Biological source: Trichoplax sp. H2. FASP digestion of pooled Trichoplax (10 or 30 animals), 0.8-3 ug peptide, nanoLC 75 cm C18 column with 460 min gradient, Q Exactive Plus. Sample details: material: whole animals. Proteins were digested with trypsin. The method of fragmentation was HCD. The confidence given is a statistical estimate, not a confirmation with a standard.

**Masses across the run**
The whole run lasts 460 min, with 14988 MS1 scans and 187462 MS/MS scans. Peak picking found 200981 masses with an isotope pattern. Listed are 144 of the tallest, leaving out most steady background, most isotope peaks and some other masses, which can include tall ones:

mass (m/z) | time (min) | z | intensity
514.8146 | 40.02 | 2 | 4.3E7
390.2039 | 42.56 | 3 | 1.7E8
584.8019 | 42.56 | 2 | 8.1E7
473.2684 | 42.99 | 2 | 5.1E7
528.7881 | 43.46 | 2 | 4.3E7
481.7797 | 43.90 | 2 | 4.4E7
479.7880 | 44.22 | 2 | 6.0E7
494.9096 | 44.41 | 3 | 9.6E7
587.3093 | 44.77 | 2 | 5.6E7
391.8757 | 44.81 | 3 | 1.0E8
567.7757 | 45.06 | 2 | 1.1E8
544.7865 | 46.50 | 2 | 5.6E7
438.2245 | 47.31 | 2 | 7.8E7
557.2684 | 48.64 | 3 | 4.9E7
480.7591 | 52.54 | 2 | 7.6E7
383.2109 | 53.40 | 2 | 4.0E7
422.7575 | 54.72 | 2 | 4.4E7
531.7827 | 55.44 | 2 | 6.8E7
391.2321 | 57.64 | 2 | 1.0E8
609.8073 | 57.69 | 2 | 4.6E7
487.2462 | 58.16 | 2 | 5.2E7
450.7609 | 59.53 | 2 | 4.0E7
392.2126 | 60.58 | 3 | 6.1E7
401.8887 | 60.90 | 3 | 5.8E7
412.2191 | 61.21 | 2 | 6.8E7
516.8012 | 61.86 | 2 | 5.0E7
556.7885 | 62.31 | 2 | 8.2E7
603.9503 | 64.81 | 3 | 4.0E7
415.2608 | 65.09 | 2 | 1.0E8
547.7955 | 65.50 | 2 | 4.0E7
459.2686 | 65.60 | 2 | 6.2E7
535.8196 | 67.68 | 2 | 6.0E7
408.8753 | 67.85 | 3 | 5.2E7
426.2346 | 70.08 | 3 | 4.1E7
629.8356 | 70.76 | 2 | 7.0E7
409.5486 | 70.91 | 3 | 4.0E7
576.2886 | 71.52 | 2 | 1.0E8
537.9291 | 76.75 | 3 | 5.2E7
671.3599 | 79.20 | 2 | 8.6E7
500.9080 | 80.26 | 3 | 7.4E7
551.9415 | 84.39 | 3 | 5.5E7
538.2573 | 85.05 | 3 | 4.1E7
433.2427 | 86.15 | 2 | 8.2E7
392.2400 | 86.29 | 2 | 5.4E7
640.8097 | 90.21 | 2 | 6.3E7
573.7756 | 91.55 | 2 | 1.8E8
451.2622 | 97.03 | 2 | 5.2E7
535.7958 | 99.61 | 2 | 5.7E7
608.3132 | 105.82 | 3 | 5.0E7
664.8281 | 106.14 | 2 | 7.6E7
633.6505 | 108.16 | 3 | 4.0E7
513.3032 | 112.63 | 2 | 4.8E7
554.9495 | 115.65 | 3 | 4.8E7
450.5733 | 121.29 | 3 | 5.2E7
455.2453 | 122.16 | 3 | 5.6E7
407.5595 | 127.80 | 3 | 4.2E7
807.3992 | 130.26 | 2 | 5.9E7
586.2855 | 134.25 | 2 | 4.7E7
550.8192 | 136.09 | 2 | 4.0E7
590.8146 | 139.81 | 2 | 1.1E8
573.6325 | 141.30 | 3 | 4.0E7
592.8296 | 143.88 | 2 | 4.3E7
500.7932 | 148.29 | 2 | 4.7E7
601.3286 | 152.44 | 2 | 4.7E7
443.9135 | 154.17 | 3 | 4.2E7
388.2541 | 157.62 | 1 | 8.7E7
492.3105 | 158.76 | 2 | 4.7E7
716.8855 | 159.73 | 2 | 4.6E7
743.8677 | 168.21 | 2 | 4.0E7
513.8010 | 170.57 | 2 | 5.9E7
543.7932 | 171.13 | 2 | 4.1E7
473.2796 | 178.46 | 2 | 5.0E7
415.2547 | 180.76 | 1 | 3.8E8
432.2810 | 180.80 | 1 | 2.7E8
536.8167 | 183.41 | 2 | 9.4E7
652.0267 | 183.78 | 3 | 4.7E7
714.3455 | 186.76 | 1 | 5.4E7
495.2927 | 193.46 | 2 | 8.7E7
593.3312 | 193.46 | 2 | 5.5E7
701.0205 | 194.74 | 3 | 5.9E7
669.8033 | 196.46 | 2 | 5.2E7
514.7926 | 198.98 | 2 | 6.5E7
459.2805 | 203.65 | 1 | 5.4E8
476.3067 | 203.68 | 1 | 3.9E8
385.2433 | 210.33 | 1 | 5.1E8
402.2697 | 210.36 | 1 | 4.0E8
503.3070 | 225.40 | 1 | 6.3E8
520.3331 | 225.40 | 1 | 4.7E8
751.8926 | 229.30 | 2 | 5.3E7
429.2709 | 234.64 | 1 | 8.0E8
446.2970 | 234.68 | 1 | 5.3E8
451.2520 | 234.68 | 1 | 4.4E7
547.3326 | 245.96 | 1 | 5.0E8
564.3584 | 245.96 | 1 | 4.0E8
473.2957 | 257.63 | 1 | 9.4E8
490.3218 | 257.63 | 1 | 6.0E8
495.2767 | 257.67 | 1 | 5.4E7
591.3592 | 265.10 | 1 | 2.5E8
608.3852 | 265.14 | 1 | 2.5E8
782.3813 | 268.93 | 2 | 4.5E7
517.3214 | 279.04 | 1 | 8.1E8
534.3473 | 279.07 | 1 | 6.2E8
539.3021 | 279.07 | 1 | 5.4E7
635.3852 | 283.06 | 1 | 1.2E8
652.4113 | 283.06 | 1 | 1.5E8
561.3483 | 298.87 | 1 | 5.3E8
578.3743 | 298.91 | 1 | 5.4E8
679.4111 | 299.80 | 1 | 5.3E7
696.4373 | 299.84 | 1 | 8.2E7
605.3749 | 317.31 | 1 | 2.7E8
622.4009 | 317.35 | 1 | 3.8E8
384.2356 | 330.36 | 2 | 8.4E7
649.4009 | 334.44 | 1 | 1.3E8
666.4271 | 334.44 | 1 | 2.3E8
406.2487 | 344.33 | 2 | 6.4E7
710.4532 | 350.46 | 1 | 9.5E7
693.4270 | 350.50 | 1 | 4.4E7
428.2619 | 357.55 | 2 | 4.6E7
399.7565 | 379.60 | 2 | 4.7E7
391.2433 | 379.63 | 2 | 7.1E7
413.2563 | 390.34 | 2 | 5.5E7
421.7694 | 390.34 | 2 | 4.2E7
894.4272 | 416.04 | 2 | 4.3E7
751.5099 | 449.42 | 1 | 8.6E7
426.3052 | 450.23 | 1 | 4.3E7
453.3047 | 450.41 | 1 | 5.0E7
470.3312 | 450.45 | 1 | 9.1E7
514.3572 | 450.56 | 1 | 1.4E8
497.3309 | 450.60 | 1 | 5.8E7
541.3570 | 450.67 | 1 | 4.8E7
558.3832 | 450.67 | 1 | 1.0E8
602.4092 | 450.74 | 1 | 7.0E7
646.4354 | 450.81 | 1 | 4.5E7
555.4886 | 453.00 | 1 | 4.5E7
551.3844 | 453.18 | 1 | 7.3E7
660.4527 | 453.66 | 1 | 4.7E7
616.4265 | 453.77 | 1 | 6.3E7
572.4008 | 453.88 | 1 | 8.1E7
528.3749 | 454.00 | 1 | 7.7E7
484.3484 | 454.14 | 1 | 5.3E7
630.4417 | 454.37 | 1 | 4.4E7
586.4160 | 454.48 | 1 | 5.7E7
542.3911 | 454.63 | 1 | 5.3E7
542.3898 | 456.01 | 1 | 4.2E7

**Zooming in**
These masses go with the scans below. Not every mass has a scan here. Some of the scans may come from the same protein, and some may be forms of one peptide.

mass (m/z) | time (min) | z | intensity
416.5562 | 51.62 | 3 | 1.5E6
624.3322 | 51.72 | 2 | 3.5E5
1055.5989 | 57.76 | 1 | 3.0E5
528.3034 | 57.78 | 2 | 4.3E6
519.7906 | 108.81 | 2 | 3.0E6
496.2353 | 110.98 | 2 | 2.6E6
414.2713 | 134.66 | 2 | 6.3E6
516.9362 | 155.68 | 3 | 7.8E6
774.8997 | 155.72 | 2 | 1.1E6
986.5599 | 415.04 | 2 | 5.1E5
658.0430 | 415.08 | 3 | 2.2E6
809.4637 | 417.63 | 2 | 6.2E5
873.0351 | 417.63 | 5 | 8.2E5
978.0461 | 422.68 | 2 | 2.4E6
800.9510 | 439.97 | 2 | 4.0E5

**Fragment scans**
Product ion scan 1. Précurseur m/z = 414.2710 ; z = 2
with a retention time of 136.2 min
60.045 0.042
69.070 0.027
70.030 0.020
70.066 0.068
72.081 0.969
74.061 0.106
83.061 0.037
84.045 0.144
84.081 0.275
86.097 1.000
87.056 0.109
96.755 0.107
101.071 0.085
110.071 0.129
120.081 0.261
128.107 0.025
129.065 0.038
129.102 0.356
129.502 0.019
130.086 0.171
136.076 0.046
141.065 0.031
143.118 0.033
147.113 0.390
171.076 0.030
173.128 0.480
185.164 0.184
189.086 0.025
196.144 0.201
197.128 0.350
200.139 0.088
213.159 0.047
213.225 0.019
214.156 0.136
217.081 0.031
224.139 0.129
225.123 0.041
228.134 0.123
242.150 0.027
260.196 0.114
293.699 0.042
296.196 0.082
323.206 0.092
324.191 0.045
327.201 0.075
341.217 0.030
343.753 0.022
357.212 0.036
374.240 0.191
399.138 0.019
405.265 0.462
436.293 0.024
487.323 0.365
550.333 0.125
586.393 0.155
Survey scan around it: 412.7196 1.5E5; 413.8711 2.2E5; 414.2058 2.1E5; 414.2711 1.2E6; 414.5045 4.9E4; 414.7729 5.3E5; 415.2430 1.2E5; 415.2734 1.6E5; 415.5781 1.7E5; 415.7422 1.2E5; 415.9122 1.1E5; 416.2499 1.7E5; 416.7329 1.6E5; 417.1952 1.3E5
Fragment matches:
- 72.081: imm(V)
- 84.045: imm(Q-NH3)
- 84.081: imm(K-NH3)
- 86.097: imm(L/I)
- 87.056: imm(N)
- 101.071: a1
- 129.102: y1-H2O
- 130.086: y1-NH3
- 147.113: y1
- 185.164: int(LV-CO)
- 200.139: int(LN-CO)
- 213.159: int(LV)
- 214.156: a2
- 224.139: b2-H2O
- 225.123: b2-NH3
- 228.134: int(LN)
- 242.150: b2
- 260.196: y2
- 293.699: y5++
- 323.206: b3-H2O
- 324.191: b3-NH3
- 327.201: int(VLN)
- 341.217: b3
- 357.212: y3-NH3
- 374.240: y3
- 405.265: parent-H2O++
- 436.293: b4-H2O
- 487.323: y4
- 550.333: b5-H2O
- 586.393: y5
Best match: QLVLNIK
Conf.: 80%

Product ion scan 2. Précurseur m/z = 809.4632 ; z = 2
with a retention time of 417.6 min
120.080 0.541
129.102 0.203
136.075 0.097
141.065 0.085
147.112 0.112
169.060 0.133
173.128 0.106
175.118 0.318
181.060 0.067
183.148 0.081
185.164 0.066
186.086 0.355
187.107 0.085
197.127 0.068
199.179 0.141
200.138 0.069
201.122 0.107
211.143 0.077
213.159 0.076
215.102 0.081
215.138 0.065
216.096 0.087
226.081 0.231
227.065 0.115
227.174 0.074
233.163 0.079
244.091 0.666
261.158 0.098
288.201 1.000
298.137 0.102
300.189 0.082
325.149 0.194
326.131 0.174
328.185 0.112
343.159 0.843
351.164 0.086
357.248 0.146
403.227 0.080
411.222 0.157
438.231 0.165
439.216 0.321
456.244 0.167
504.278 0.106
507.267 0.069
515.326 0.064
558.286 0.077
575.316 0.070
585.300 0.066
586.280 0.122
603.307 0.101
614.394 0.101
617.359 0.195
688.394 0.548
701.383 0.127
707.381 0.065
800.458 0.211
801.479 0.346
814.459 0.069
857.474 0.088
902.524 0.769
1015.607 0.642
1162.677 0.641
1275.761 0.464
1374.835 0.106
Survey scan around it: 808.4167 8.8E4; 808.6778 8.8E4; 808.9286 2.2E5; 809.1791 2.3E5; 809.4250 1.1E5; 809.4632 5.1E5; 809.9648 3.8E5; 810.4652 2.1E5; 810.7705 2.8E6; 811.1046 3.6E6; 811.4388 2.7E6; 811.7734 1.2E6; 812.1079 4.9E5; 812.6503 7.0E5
Fragment matches:
- 120.080: imm(F)
- 175.118: y1
- 185.164: int(VL-CO)
- 187.107: int(DV-CO)
- 197.127: int(LT-H2O)
- 213.159: int(VL)
- 215.102: int(DV)
- 215.138: int(LT)
- 216.096: a2
- 226.081: b2-H2O
- 227.065: b2-NH3
- 233.163: int(LF-CO)
- 244.091: b2
- 261.158: int(LF)
- 288.201: y2
- 325.149: b3-H2O
- 326.131: b3-NH3
- 328.185: int(DVL)
- 343.159: b3
- 403.227: y3
- 438.231: b4-H2O
- 439.216: b4-NH3
- 456.244: b4
- 504.278: y4
- 575.316: a5
- 585.300: b5-H2O
- 586.280: b5-NH3
- 603.307: b5
- 617.359: y5
- 688.394: y6
- 800.458: parent-H2O++
- 801.479: y7
- 902.524: y8
- 1015.607: y9
- 1162.677: y10
- 1275.761: y11
- 1374.835: y12
Best match: QDVLFLTIALTDIR
Conf.: 99%

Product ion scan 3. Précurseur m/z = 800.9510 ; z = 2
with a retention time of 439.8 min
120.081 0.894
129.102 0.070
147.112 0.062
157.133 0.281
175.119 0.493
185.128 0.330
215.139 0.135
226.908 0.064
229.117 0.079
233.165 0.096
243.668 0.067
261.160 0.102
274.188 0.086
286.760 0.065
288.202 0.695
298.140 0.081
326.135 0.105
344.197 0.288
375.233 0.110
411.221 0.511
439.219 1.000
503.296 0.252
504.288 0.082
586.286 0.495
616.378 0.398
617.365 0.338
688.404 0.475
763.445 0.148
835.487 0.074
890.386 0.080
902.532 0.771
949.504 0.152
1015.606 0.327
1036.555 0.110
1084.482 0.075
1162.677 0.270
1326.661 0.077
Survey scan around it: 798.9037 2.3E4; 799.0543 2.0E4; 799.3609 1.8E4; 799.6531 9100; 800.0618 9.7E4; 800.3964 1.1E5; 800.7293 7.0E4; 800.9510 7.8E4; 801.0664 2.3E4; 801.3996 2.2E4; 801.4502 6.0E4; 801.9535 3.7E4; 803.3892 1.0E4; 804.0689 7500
Against scan 2, the neutral mass is about 17.02 Da lighter. The peaks in common include scan 2's y1, y2, y5, y6, y8, y9 and y10. Shifted by that mass: scan 2's b3 to 326.135, b4 to 439.219, b5 to 586.286.
Fragment matches:
- 120.081: imm(F)
- 175.119: y1
- 215.139: int(LT)
- 229.117: int(DI)
- 233.165: int(LF-CO)
- 261.160: int(LF)
- 288.202: y2
- 298.140: a3
- 326.135: b3
- 411.221: a4
- 439.219: b4
- 586.286: b5
- 617.365: y5
- 688.404: y6
- 902.532: y8
- 1015.606: y9
- 1162.677: y10
Best match: [-17.0265]-QDVLFLTIALTDIR
Conf.: 99%
Likely co-fragmented peptide: ALAGGGGVDVEFTGMSDAFIQTVR, charge 3, m/z 800.06; its peaks: b2 185.128, y2 274.188, y3 375.233, y4 503.296, y5 616.378, y6 763.445

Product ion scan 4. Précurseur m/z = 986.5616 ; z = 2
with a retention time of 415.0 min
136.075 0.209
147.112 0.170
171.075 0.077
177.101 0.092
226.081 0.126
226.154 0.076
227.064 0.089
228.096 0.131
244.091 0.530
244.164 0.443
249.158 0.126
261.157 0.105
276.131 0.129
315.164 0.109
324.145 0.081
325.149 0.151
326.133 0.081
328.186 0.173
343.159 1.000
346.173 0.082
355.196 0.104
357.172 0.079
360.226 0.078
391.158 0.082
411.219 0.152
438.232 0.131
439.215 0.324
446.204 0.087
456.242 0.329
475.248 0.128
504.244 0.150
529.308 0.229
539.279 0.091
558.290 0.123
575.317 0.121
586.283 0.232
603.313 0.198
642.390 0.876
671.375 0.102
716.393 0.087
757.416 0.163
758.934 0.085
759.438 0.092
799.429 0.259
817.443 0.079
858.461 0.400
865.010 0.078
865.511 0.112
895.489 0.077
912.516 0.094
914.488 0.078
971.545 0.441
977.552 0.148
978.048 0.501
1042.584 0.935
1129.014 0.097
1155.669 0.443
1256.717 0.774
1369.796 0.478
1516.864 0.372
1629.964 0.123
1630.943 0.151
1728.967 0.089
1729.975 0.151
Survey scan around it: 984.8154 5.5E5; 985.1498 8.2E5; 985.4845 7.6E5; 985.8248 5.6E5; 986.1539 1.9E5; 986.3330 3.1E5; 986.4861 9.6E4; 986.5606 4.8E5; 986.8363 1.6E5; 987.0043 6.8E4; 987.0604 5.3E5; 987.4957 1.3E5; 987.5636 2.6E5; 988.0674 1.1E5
Compared with scan 2, the neutral mass is about 354.20 Da heavier. Recurring here: that scan's b2, b3, b4 and b5. Shifted by that mass: that scan's y1 to 529.308 (y4 here), y2 to 642.390 (y5 here), y3 to 757.416 (y6 here), y4 to 858.461 (y7 here), y5 to 971.545 (y8 here).
Fragment matches:
- 147.112: y1
- 226.081: b2-H2O
- 226.154: y2-H2O
- 227.064: b2-NH3
- 244.091: b2
- 244.164: y2
- 261.157: int(LF)
- 315.164: a3
- 325.149: b3-H2O
- 326.133: b3-NH3
- 328.186: int(DVL)
- 343.159: b3
- 355.196: y3-H2O
- 360.226: int(VLF)
- 438.232: b4-H2O
- 439.215: b4-NH3
- 456.242: b4
- 529.308: y4
- 575.317: a5
- 586.283: b5-NH3
- 603.313: b5
- 642.390: y5
- 716.393: b6
- 757.416: y6
- 758.934: y13++
- 759.438: y13++ isotope
- 799.429: b7-H2O
- 817.443: b7
- 858.461: y7
- 865.010: y15++
- 865.511: y15++ isotope
- 912.516: b8-H2O
- 971.545: y8
- 977.552: parent-H2O++
- 978.048: parent-NH3++
- 1042.584: y9
- 1155.669: y10
- 1256.717: y11
- 1369.796: y12
- 1516.864: y13
Best match: QDVLFLTIALTDIREPK
Conf.: 99%

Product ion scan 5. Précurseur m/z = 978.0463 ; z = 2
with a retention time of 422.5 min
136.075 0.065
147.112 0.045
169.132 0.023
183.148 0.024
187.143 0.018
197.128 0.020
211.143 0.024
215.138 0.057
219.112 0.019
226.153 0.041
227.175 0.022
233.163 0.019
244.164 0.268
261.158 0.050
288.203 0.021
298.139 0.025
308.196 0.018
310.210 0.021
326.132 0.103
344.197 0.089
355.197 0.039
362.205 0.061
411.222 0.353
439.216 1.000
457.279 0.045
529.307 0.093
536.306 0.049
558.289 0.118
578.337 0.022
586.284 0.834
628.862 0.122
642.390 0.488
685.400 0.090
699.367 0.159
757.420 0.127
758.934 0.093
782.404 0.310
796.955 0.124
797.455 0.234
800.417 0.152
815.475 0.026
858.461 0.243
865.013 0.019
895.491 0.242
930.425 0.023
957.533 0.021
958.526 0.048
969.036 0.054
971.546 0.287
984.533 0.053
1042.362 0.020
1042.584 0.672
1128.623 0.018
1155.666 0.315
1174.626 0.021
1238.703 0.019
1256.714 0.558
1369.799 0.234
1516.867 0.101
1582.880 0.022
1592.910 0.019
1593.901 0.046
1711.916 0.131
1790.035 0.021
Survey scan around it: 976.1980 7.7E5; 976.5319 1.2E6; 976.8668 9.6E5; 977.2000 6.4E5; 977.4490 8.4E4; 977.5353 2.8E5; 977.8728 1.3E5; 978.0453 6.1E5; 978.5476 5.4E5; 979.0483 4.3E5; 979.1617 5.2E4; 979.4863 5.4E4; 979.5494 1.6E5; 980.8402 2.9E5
Against scan 4, this peptide measures about 17.03 Da lighter. The peaks in common include that scan's y8, y9, y10, y11, y12, y13, y13++ and y15++. Moved by the same mass: that scan's b3 to 326.132, b4 to 439.216, b5 to 586.284, b6 to 699.367, b7 to 800.417.
Fragment matches:
- 147.112: y1
- 187.143: int(LT-CO)
- 197.128: int(LT-H2O)
- 215.138: int(LT)
- 226.153: y2-H2O
- 233.163: int(LF-CO)
- 244.164: y2
- 261.158: int(LF)
- 298.139: a3
- 326.132: b3
- 344.197: int(FLT-H2O)
- 355.197: y3-H2O
- 362.205: int(FLT)
- 411.222: a4
- 439.216: b4
- 529.307: y4
- 558.289: a5
- 578.337: y10++
- 586.284: b5
- 628.862: y11++
- 642.390: y5
- 685.400: y12++
- 699.367: b6
- 757.420: y6
- 758.934: y13++
- 782.404: b7-H2O
- 800.417: b7
- 815.475: y14++
- 858.461: y7
- 865.013: y15++
- 895.491: b8-H2O
- 969.036: parent-H2O++
- 971.546: y8
- 984.533: b9
- 1042.584: y9
- 1155.666: y10
- 1238.703: y11-H2O
- 1256.714: y11
- 1369.799: y12
- 1516.867: y13
- 1582.880: b14
- 1711.916: b15
Best match: [-17.0265]-QDVLFLTIALTDIREPK
Conf.: 99%

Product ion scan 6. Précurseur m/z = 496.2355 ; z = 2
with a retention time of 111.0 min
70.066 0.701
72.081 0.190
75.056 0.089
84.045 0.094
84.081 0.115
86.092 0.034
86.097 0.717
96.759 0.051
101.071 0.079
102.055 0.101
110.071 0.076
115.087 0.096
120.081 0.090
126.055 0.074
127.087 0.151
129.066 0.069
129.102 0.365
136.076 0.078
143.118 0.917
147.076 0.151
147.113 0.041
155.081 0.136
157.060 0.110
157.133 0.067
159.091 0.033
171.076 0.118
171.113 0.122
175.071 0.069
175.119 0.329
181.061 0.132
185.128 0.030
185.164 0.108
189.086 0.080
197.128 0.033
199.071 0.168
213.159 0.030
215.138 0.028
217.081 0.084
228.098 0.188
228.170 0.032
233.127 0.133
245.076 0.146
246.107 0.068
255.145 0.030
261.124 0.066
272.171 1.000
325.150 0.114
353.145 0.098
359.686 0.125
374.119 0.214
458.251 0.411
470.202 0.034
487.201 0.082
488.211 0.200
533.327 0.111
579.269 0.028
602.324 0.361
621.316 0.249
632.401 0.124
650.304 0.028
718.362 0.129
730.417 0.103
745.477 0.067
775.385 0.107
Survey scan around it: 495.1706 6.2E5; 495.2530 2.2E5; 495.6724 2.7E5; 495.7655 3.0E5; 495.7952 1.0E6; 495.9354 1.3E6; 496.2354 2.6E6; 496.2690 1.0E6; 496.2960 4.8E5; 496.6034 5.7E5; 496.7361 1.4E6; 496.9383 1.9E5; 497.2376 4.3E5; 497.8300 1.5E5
Fragment matches:
- 70.066: imm(P)
- 84.045: imm(E-H2O)
- 102.055: a1
- 136.076: imm(Y)
- 159.091: imm(W)
- 175.119: y1
- 189.086: a2
- 199.071: b2-H2O
- 217.081: b2
- 246.107: a3
- 255.145: y2-NH3
- 272.171: y2
- 353.145: b4-H2O
- 359.686: y5++
- 458.251: y3
- 621.316: y4
- 718.362: y5
- 775.385: y6
Best match: ESGPYWPR
Conf.: 99%

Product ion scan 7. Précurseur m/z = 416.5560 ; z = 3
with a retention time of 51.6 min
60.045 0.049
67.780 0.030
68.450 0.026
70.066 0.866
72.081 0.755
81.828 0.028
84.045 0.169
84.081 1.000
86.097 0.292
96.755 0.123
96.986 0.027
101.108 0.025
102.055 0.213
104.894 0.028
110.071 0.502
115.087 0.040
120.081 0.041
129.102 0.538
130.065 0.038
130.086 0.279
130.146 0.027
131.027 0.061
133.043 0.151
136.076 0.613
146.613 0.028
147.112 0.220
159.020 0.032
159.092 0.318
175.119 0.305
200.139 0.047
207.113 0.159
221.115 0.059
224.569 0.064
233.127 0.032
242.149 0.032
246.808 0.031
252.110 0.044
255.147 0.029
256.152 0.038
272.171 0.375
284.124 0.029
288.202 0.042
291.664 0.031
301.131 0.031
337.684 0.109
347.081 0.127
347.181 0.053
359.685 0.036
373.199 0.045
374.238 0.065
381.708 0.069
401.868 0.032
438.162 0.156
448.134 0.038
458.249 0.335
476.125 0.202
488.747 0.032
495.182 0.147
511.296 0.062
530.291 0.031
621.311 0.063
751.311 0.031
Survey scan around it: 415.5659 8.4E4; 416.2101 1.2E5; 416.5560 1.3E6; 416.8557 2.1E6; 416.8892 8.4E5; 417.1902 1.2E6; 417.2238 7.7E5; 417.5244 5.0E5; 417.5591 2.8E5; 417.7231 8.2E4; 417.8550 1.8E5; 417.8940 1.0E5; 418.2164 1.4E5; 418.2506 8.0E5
Against scan 6, this peptide measures about 256.19 Da heavier. Shared peaks include that scan's y1, y2, y3, y4 and y5++.
Fragment matches:
- 60.045: imm(S)
- 70.066: imm(P)
- 84.045: imm(E-H2O)
- 84.081: imm(K-NH3)
- 101.108: a1
- 102.055: imm(E)
- 129.102: b2++
- 136.076: imm(Y)
- 159.092: imm(W)
- 175.119: y1
- 221.115: y3-NH3++
- 255.147: y2-NH3
- 272.171: y2
- 359.685: y5++
- 458.249: y3
- 488.747: b8++
- 530.291: b5
- 621.311: y4
Best match: KKESGPYWPR
Conf.: 99%

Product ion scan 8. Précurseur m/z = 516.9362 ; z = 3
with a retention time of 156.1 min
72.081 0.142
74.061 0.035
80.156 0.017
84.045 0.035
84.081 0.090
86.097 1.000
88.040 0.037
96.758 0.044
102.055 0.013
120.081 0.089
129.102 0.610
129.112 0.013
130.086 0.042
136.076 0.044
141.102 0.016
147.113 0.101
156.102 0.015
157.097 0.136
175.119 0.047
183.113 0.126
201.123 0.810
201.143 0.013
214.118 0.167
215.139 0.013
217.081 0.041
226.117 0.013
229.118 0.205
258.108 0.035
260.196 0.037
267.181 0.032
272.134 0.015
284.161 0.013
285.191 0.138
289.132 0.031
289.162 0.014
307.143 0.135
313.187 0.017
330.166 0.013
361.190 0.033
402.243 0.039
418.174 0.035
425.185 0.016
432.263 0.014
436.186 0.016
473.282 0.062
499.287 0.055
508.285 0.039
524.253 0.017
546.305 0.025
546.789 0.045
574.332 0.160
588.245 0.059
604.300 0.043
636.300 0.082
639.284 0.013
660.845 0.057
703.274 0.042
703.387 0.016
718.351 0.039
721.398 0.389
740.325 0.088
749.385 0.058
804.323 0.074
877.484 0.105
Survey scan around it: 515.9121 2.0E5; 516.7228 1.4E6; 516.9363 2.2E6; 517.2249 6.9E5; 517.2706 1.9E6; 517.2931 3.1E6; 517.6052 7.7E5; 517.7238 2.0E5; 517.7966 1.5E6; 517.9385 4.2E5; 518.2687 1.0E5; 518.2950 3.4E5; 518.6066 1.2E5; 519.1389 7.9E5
Fragment matches:
- 74.061: y1++
- 84.045: imm(E-H2O)
- 84.081: imm(K-NH3)
- 86.097: imm(L/I)
- 88.040: imm(D)
- 102.055: imm(E)
- 129.102: y1-H2O
- 130.086: y1-NH3
- 147.113: y1
- 201.123: a2
- 217.081: int(DT)
- 229.118: b2
- 289.132: y2-H2O
- 307.143: y2
- 330.166: int(LDT)
- 418.174: y3-H2O
- 436.186: y3
- 546.789: y9++
- 604.300: y10++
- 636.300: y5
- 660.845: y11++
- 718.351: y12++
- 749.385: y6
- 877.484: y7
Best match: IDLDTNKLSIEC[+57.0215]K
Conf.: 99%
Likely co-fragmented peptide: GVGVFTAINR, charge 2, m/z 517.29; its peaks: b2 157.097, y1 175.119, b3 214.118, y2 289.162, b4 313.187, y3 402.243, y4 473.282, y5 574.332, y6 721.398

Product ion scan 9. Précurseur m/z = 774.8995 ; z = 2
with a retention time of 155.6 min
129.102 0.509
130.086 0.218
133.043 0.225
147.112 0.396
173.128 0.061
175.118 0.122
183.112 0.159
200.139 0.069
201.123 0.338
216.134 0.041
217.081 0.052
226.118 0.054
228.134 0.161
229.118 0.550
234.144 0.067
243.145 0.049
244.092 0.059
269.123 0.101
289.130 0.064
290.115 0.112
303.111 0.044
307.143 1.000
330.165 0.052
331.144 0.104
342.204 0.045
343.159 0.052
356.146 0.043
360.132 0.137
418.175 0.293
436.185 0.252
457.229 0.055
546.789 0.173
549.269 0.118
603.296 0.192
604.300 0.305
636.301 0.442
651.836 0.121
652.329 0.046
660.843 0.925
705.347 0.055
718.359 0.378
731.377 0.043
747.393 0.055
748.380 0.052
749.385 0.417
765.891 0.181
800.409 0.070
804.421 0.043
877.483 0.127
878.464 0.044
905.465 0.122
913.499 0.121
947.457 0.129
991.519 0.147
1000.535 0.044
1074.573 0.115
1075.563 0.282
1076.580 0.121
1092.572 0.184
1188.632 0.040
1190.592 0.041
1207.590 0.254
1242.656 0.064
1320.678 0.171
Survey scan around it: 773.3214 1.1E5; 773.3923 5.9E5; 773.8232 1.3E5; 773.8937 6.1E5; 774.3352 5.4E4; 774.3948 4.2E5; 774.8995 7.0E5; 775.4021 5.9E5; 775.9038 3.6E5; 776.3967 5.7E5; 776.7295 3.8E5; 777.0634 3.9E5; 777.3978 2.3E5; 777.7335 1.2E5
The same neutral mass as scan 8, at another charge. Shared peaks include that scan's y3, y5, y6, y7, y9++, y10++, y11++ and y12++.
Fragment matches:
- 129.102: y1-H2O
- 130.086: y1-NH3
- 133.043: imm(C(cam))
- 147.112: y1
- 201.123: a2
- 217.081: int(DT)
- 229.118: b2
- 243.145: int(NK)
- 289.130: y2-H2O
- 290.115: y2-NH3
- 307.143: y2
- 330.165: int(LDT)
- 342.204: b3
- 418.175: y3-H2O
- 436.185: y3
- 457.229: b4
- 546.789: y9++
- 549.269: y4
- 604.300: y10++
- 636.301: y5
- 651.836: y11-H2O++
- 652.329: y11-NH3++
- 660.843: y11++
- 718.359: y12++
- 731.377: y6-H2O
- 749.385: y6
- 765.891: parent-H2O++
- 800.409: b7
- 877.483: y7
- 913.499: b8
- 991.519: y8
- 1000.535: b9
- 1092.572: y9
- 1207.590: y10
- 1242.656: b11
- 1320.678: y11
Best match: IDLDTNKLSIEC[+57.0215]K
Conf.: 99%

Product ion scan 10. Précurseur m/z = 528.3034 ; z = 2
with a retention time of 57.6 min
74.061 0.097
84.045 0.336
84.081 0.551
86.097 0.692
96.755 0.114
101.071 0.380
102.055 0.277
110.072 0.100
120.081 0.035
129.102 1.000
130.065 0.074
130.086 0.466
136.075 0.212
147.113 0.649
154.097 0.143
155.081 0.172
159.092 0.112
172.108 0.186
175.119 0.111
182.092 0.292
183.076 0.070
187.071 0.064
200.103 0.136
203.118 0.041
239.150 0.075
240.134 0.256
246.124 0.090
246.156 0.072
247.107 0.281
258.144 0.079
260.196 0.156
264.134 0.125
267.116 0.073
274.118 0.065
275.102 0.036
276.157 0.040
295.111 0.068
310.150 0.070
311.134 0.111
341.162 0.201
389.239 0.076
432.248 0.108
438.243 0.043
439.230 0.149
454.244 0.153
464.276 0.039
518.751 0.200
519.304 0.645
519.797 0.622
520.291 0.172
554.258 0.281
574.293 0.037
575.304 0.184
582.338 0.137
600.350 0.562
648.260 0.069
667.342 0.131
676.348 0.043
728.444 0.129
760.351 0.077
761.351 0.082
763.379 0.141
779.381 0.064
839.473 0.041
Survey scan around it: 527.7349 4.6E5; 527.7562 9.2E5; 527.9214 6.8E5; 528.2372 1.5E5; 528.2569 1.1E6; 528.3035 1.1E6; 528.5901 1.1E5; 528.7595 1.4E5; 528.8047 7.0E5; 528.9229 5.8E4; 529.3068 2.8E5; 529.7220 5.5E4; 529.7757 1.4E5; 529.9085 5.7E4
Fragment matches:
- 84.045: imm(Q-NH3)
- 84.081: imm(K-NH3)
- 86.097: imm(L/I)
- 101.071: a1
- 129.102: y1-H2O
- 130.086: y1-NH3
- 147.113: y1
- 155.081: int(PG)
- 159.092: imm(W)
- 172.108: a2
- 182.092: b2-H2O
- 183.076: b2-NH3
- 200.103: b2
- 260.196: y2
- 310.150: b3-H2O
- 311.134: b3-NH3
- 341.162: int(PGW)
- 438.243: b4-H2O
- 439.230: b4-NH3
- 454.244: int(PGWL)
- 464.276: y8++
- 519.304: parent-H2O++
- 600.350: y5
- 728.444: y6
- 779.381: b7-NH3
- 839.473: y7-NH3
Best match: QAQKPGWLK
Conf.: 99%

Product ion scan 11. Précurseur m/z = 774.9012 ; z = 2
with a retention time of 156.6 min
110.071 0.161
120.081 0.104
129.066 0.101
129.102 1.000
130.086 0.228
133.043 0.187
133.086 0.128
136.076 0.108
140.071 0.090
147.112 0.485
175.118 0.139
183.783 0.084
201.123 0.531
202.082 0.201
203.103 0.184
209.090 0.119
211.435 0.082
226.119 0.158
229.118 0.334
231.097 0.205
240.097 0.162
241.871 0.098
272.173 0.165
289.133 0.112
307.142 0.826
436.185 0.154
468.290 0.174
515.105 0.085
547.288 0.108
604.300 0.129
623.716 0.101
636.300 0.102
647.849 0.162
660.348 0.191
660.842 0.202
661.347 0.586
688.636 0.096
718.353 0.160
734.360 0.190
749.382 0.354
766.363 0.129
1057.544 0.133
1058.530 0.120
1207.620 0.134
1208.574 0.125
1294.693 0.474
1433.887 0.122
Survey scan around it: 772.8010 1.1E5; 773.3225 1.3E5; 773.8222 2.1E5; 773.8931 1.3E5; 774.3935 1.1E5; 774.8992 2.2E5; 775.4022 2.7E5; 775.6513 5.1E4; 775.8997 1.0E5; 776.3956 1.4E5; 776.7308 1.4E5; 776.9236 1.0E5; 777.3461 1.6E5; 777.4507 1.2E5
The same neutral mass as scan 8, at another charge and at about the same time. Shared peaks include that scan's y1, y2, y3, y5, y6, y10++, y11++ and y12++.
Fragment matches:
- 129.102: y1-H2O
- 130.086: y1-NH3
- 133.043: imm(C(cam))
- 147.112: y1
- 201.123: a2
- 229.118: b2
- 289.133: y2-H2O
- 307.142: y2
- 436.185: y3
- 604.300: y10++
- 636.300: y5
- 660.842: y11++
- 718.353: y12++
- 749.382: y6
Best match: IDLDTNKLSIEC[+57.0215]K
Conf.: 99%

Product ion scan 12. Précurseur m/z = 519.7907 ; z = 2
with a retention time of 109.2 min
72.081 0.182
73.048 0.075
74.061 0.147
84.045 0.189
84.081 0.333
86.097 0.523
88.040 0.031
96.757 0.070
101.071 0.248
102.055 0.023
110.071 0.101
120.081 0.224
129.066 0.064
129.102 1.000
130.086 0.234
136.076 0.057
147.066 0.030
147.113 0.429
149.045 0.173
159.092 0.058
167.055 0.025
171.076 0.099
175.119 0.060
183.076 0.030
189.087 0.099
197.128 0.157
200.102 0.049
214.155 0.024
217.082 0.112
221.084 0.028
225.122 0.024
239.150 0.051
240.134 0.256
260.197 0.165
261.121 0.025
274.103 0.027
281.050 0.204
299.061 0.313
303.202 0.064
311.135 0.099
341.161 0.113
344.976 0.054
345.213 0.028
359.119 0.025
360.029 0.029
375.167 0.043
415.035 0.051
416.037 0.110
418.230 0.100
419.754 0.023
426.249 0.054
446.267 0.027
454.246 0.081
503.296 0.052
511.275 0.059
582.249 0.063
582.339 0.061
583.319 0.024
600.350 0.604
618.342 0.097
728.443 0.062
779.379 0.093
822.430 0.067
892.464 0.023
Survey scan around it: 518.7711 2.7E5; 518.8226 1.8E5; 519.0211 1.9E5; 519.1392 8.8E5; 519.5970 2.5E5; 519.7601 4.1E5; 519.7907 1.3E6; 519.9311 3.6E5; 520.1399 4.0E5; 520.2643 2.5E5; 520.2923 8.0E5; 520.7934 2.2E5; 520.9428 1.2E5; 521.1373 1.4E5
Compared with scan 10, the neutral mass is about 17.03 Da lighter. Shared peaks include that scan's y1, y2, y5 and y6. Moved by the same mass: that scan's b2 to 183.076.
Fragment matches:
- 84.045: a1
- 84.081: imm(K-NH3)
- 86.097: imm(L/I)
- 101.071: imm(Q)
- 129.102: y1-H2O
- 130.086: y1-NH3
- 147.113: y1
- 159.092: imm(W)
- 183.076: b2
- 260.197: y2
- 311.135: b3
- 341.161: int(PGW)
- 454.246: int(PGWL)
- 503.296: y4
- 511.275: parent-NH3++
- 583.319: y5-NH3
- 600.350: y5
- 728.443: y6
- 779.379: b7
- 892.464: b8
Best match: [-17.0265]-QAQKPGWLK
Conf.: 99%

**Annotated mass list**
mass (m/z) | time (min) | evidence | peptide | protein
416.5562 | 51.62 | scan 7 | KKESGPYWPR | CS domain-containing protein (B3RT98)
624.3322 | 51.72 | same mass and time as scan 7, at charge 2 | KKESGPYWPR | CS domain-containing protein (B3RT98)
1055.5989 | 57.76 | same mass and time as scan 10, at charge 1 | QAQKPGWLK | CS domain-containing protein (B3RT98)
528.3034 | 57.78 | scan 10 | QAQKPGWLK | CS domain-containing protein (B3RT98)
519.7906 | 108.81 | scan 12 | [-17.0265]-QAQKPGWLK | CS domain-containing protein (B3RT98)
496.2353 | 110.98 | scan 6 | ESGPYWPR | CS domain-containing protein (B3RT98)
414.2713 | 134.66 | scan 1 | QLVLNIK (uncertain) | CS domain-containing protein (B3RT98), if the peptide is right
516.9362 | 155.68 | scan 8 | IDLDTNKLSIEC[+57.0215]K | CS domain-containing protein (B3RT98)
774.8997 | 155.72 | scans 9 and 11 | IDLDTNKLSIEC[+57.0215]K | CS domain-containing protein (B3RT98)
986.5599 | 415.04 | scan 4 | QDVLFLTIALTDIREPK | CS domain-containing protein (B3RT98)
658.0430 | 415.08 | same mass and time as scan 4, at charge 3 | QDVLFLTIALTDIREPK | CS domain-containing protein (B3RT98)
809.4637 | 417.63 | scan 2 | QDVLFLTIALTDIR | CS domain-containing protein (B3RT98)
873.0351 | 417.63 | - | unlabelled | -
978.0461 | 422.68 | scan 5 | [-17.0265]-QDVLFLTIALTDIREPK | CS domain-containing protein (B3RT98)
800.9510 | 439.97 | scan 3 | [-17.0265]-QDVLFLTIALTDIR | CS domain-containing protein (B3RT98)

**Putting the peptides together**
- Scans 2, 3, 4, 5, 6, 7, 8, 9, 10, 11 and 12: 6 peptides of CS domain-containing protein (TRIADDRAFT_63793, B3RT98, Trichoplax adhaerens). These scans cover residues 106-135, 173-182 and 186-194 of its 261 residues. Scan 1 may belong here too.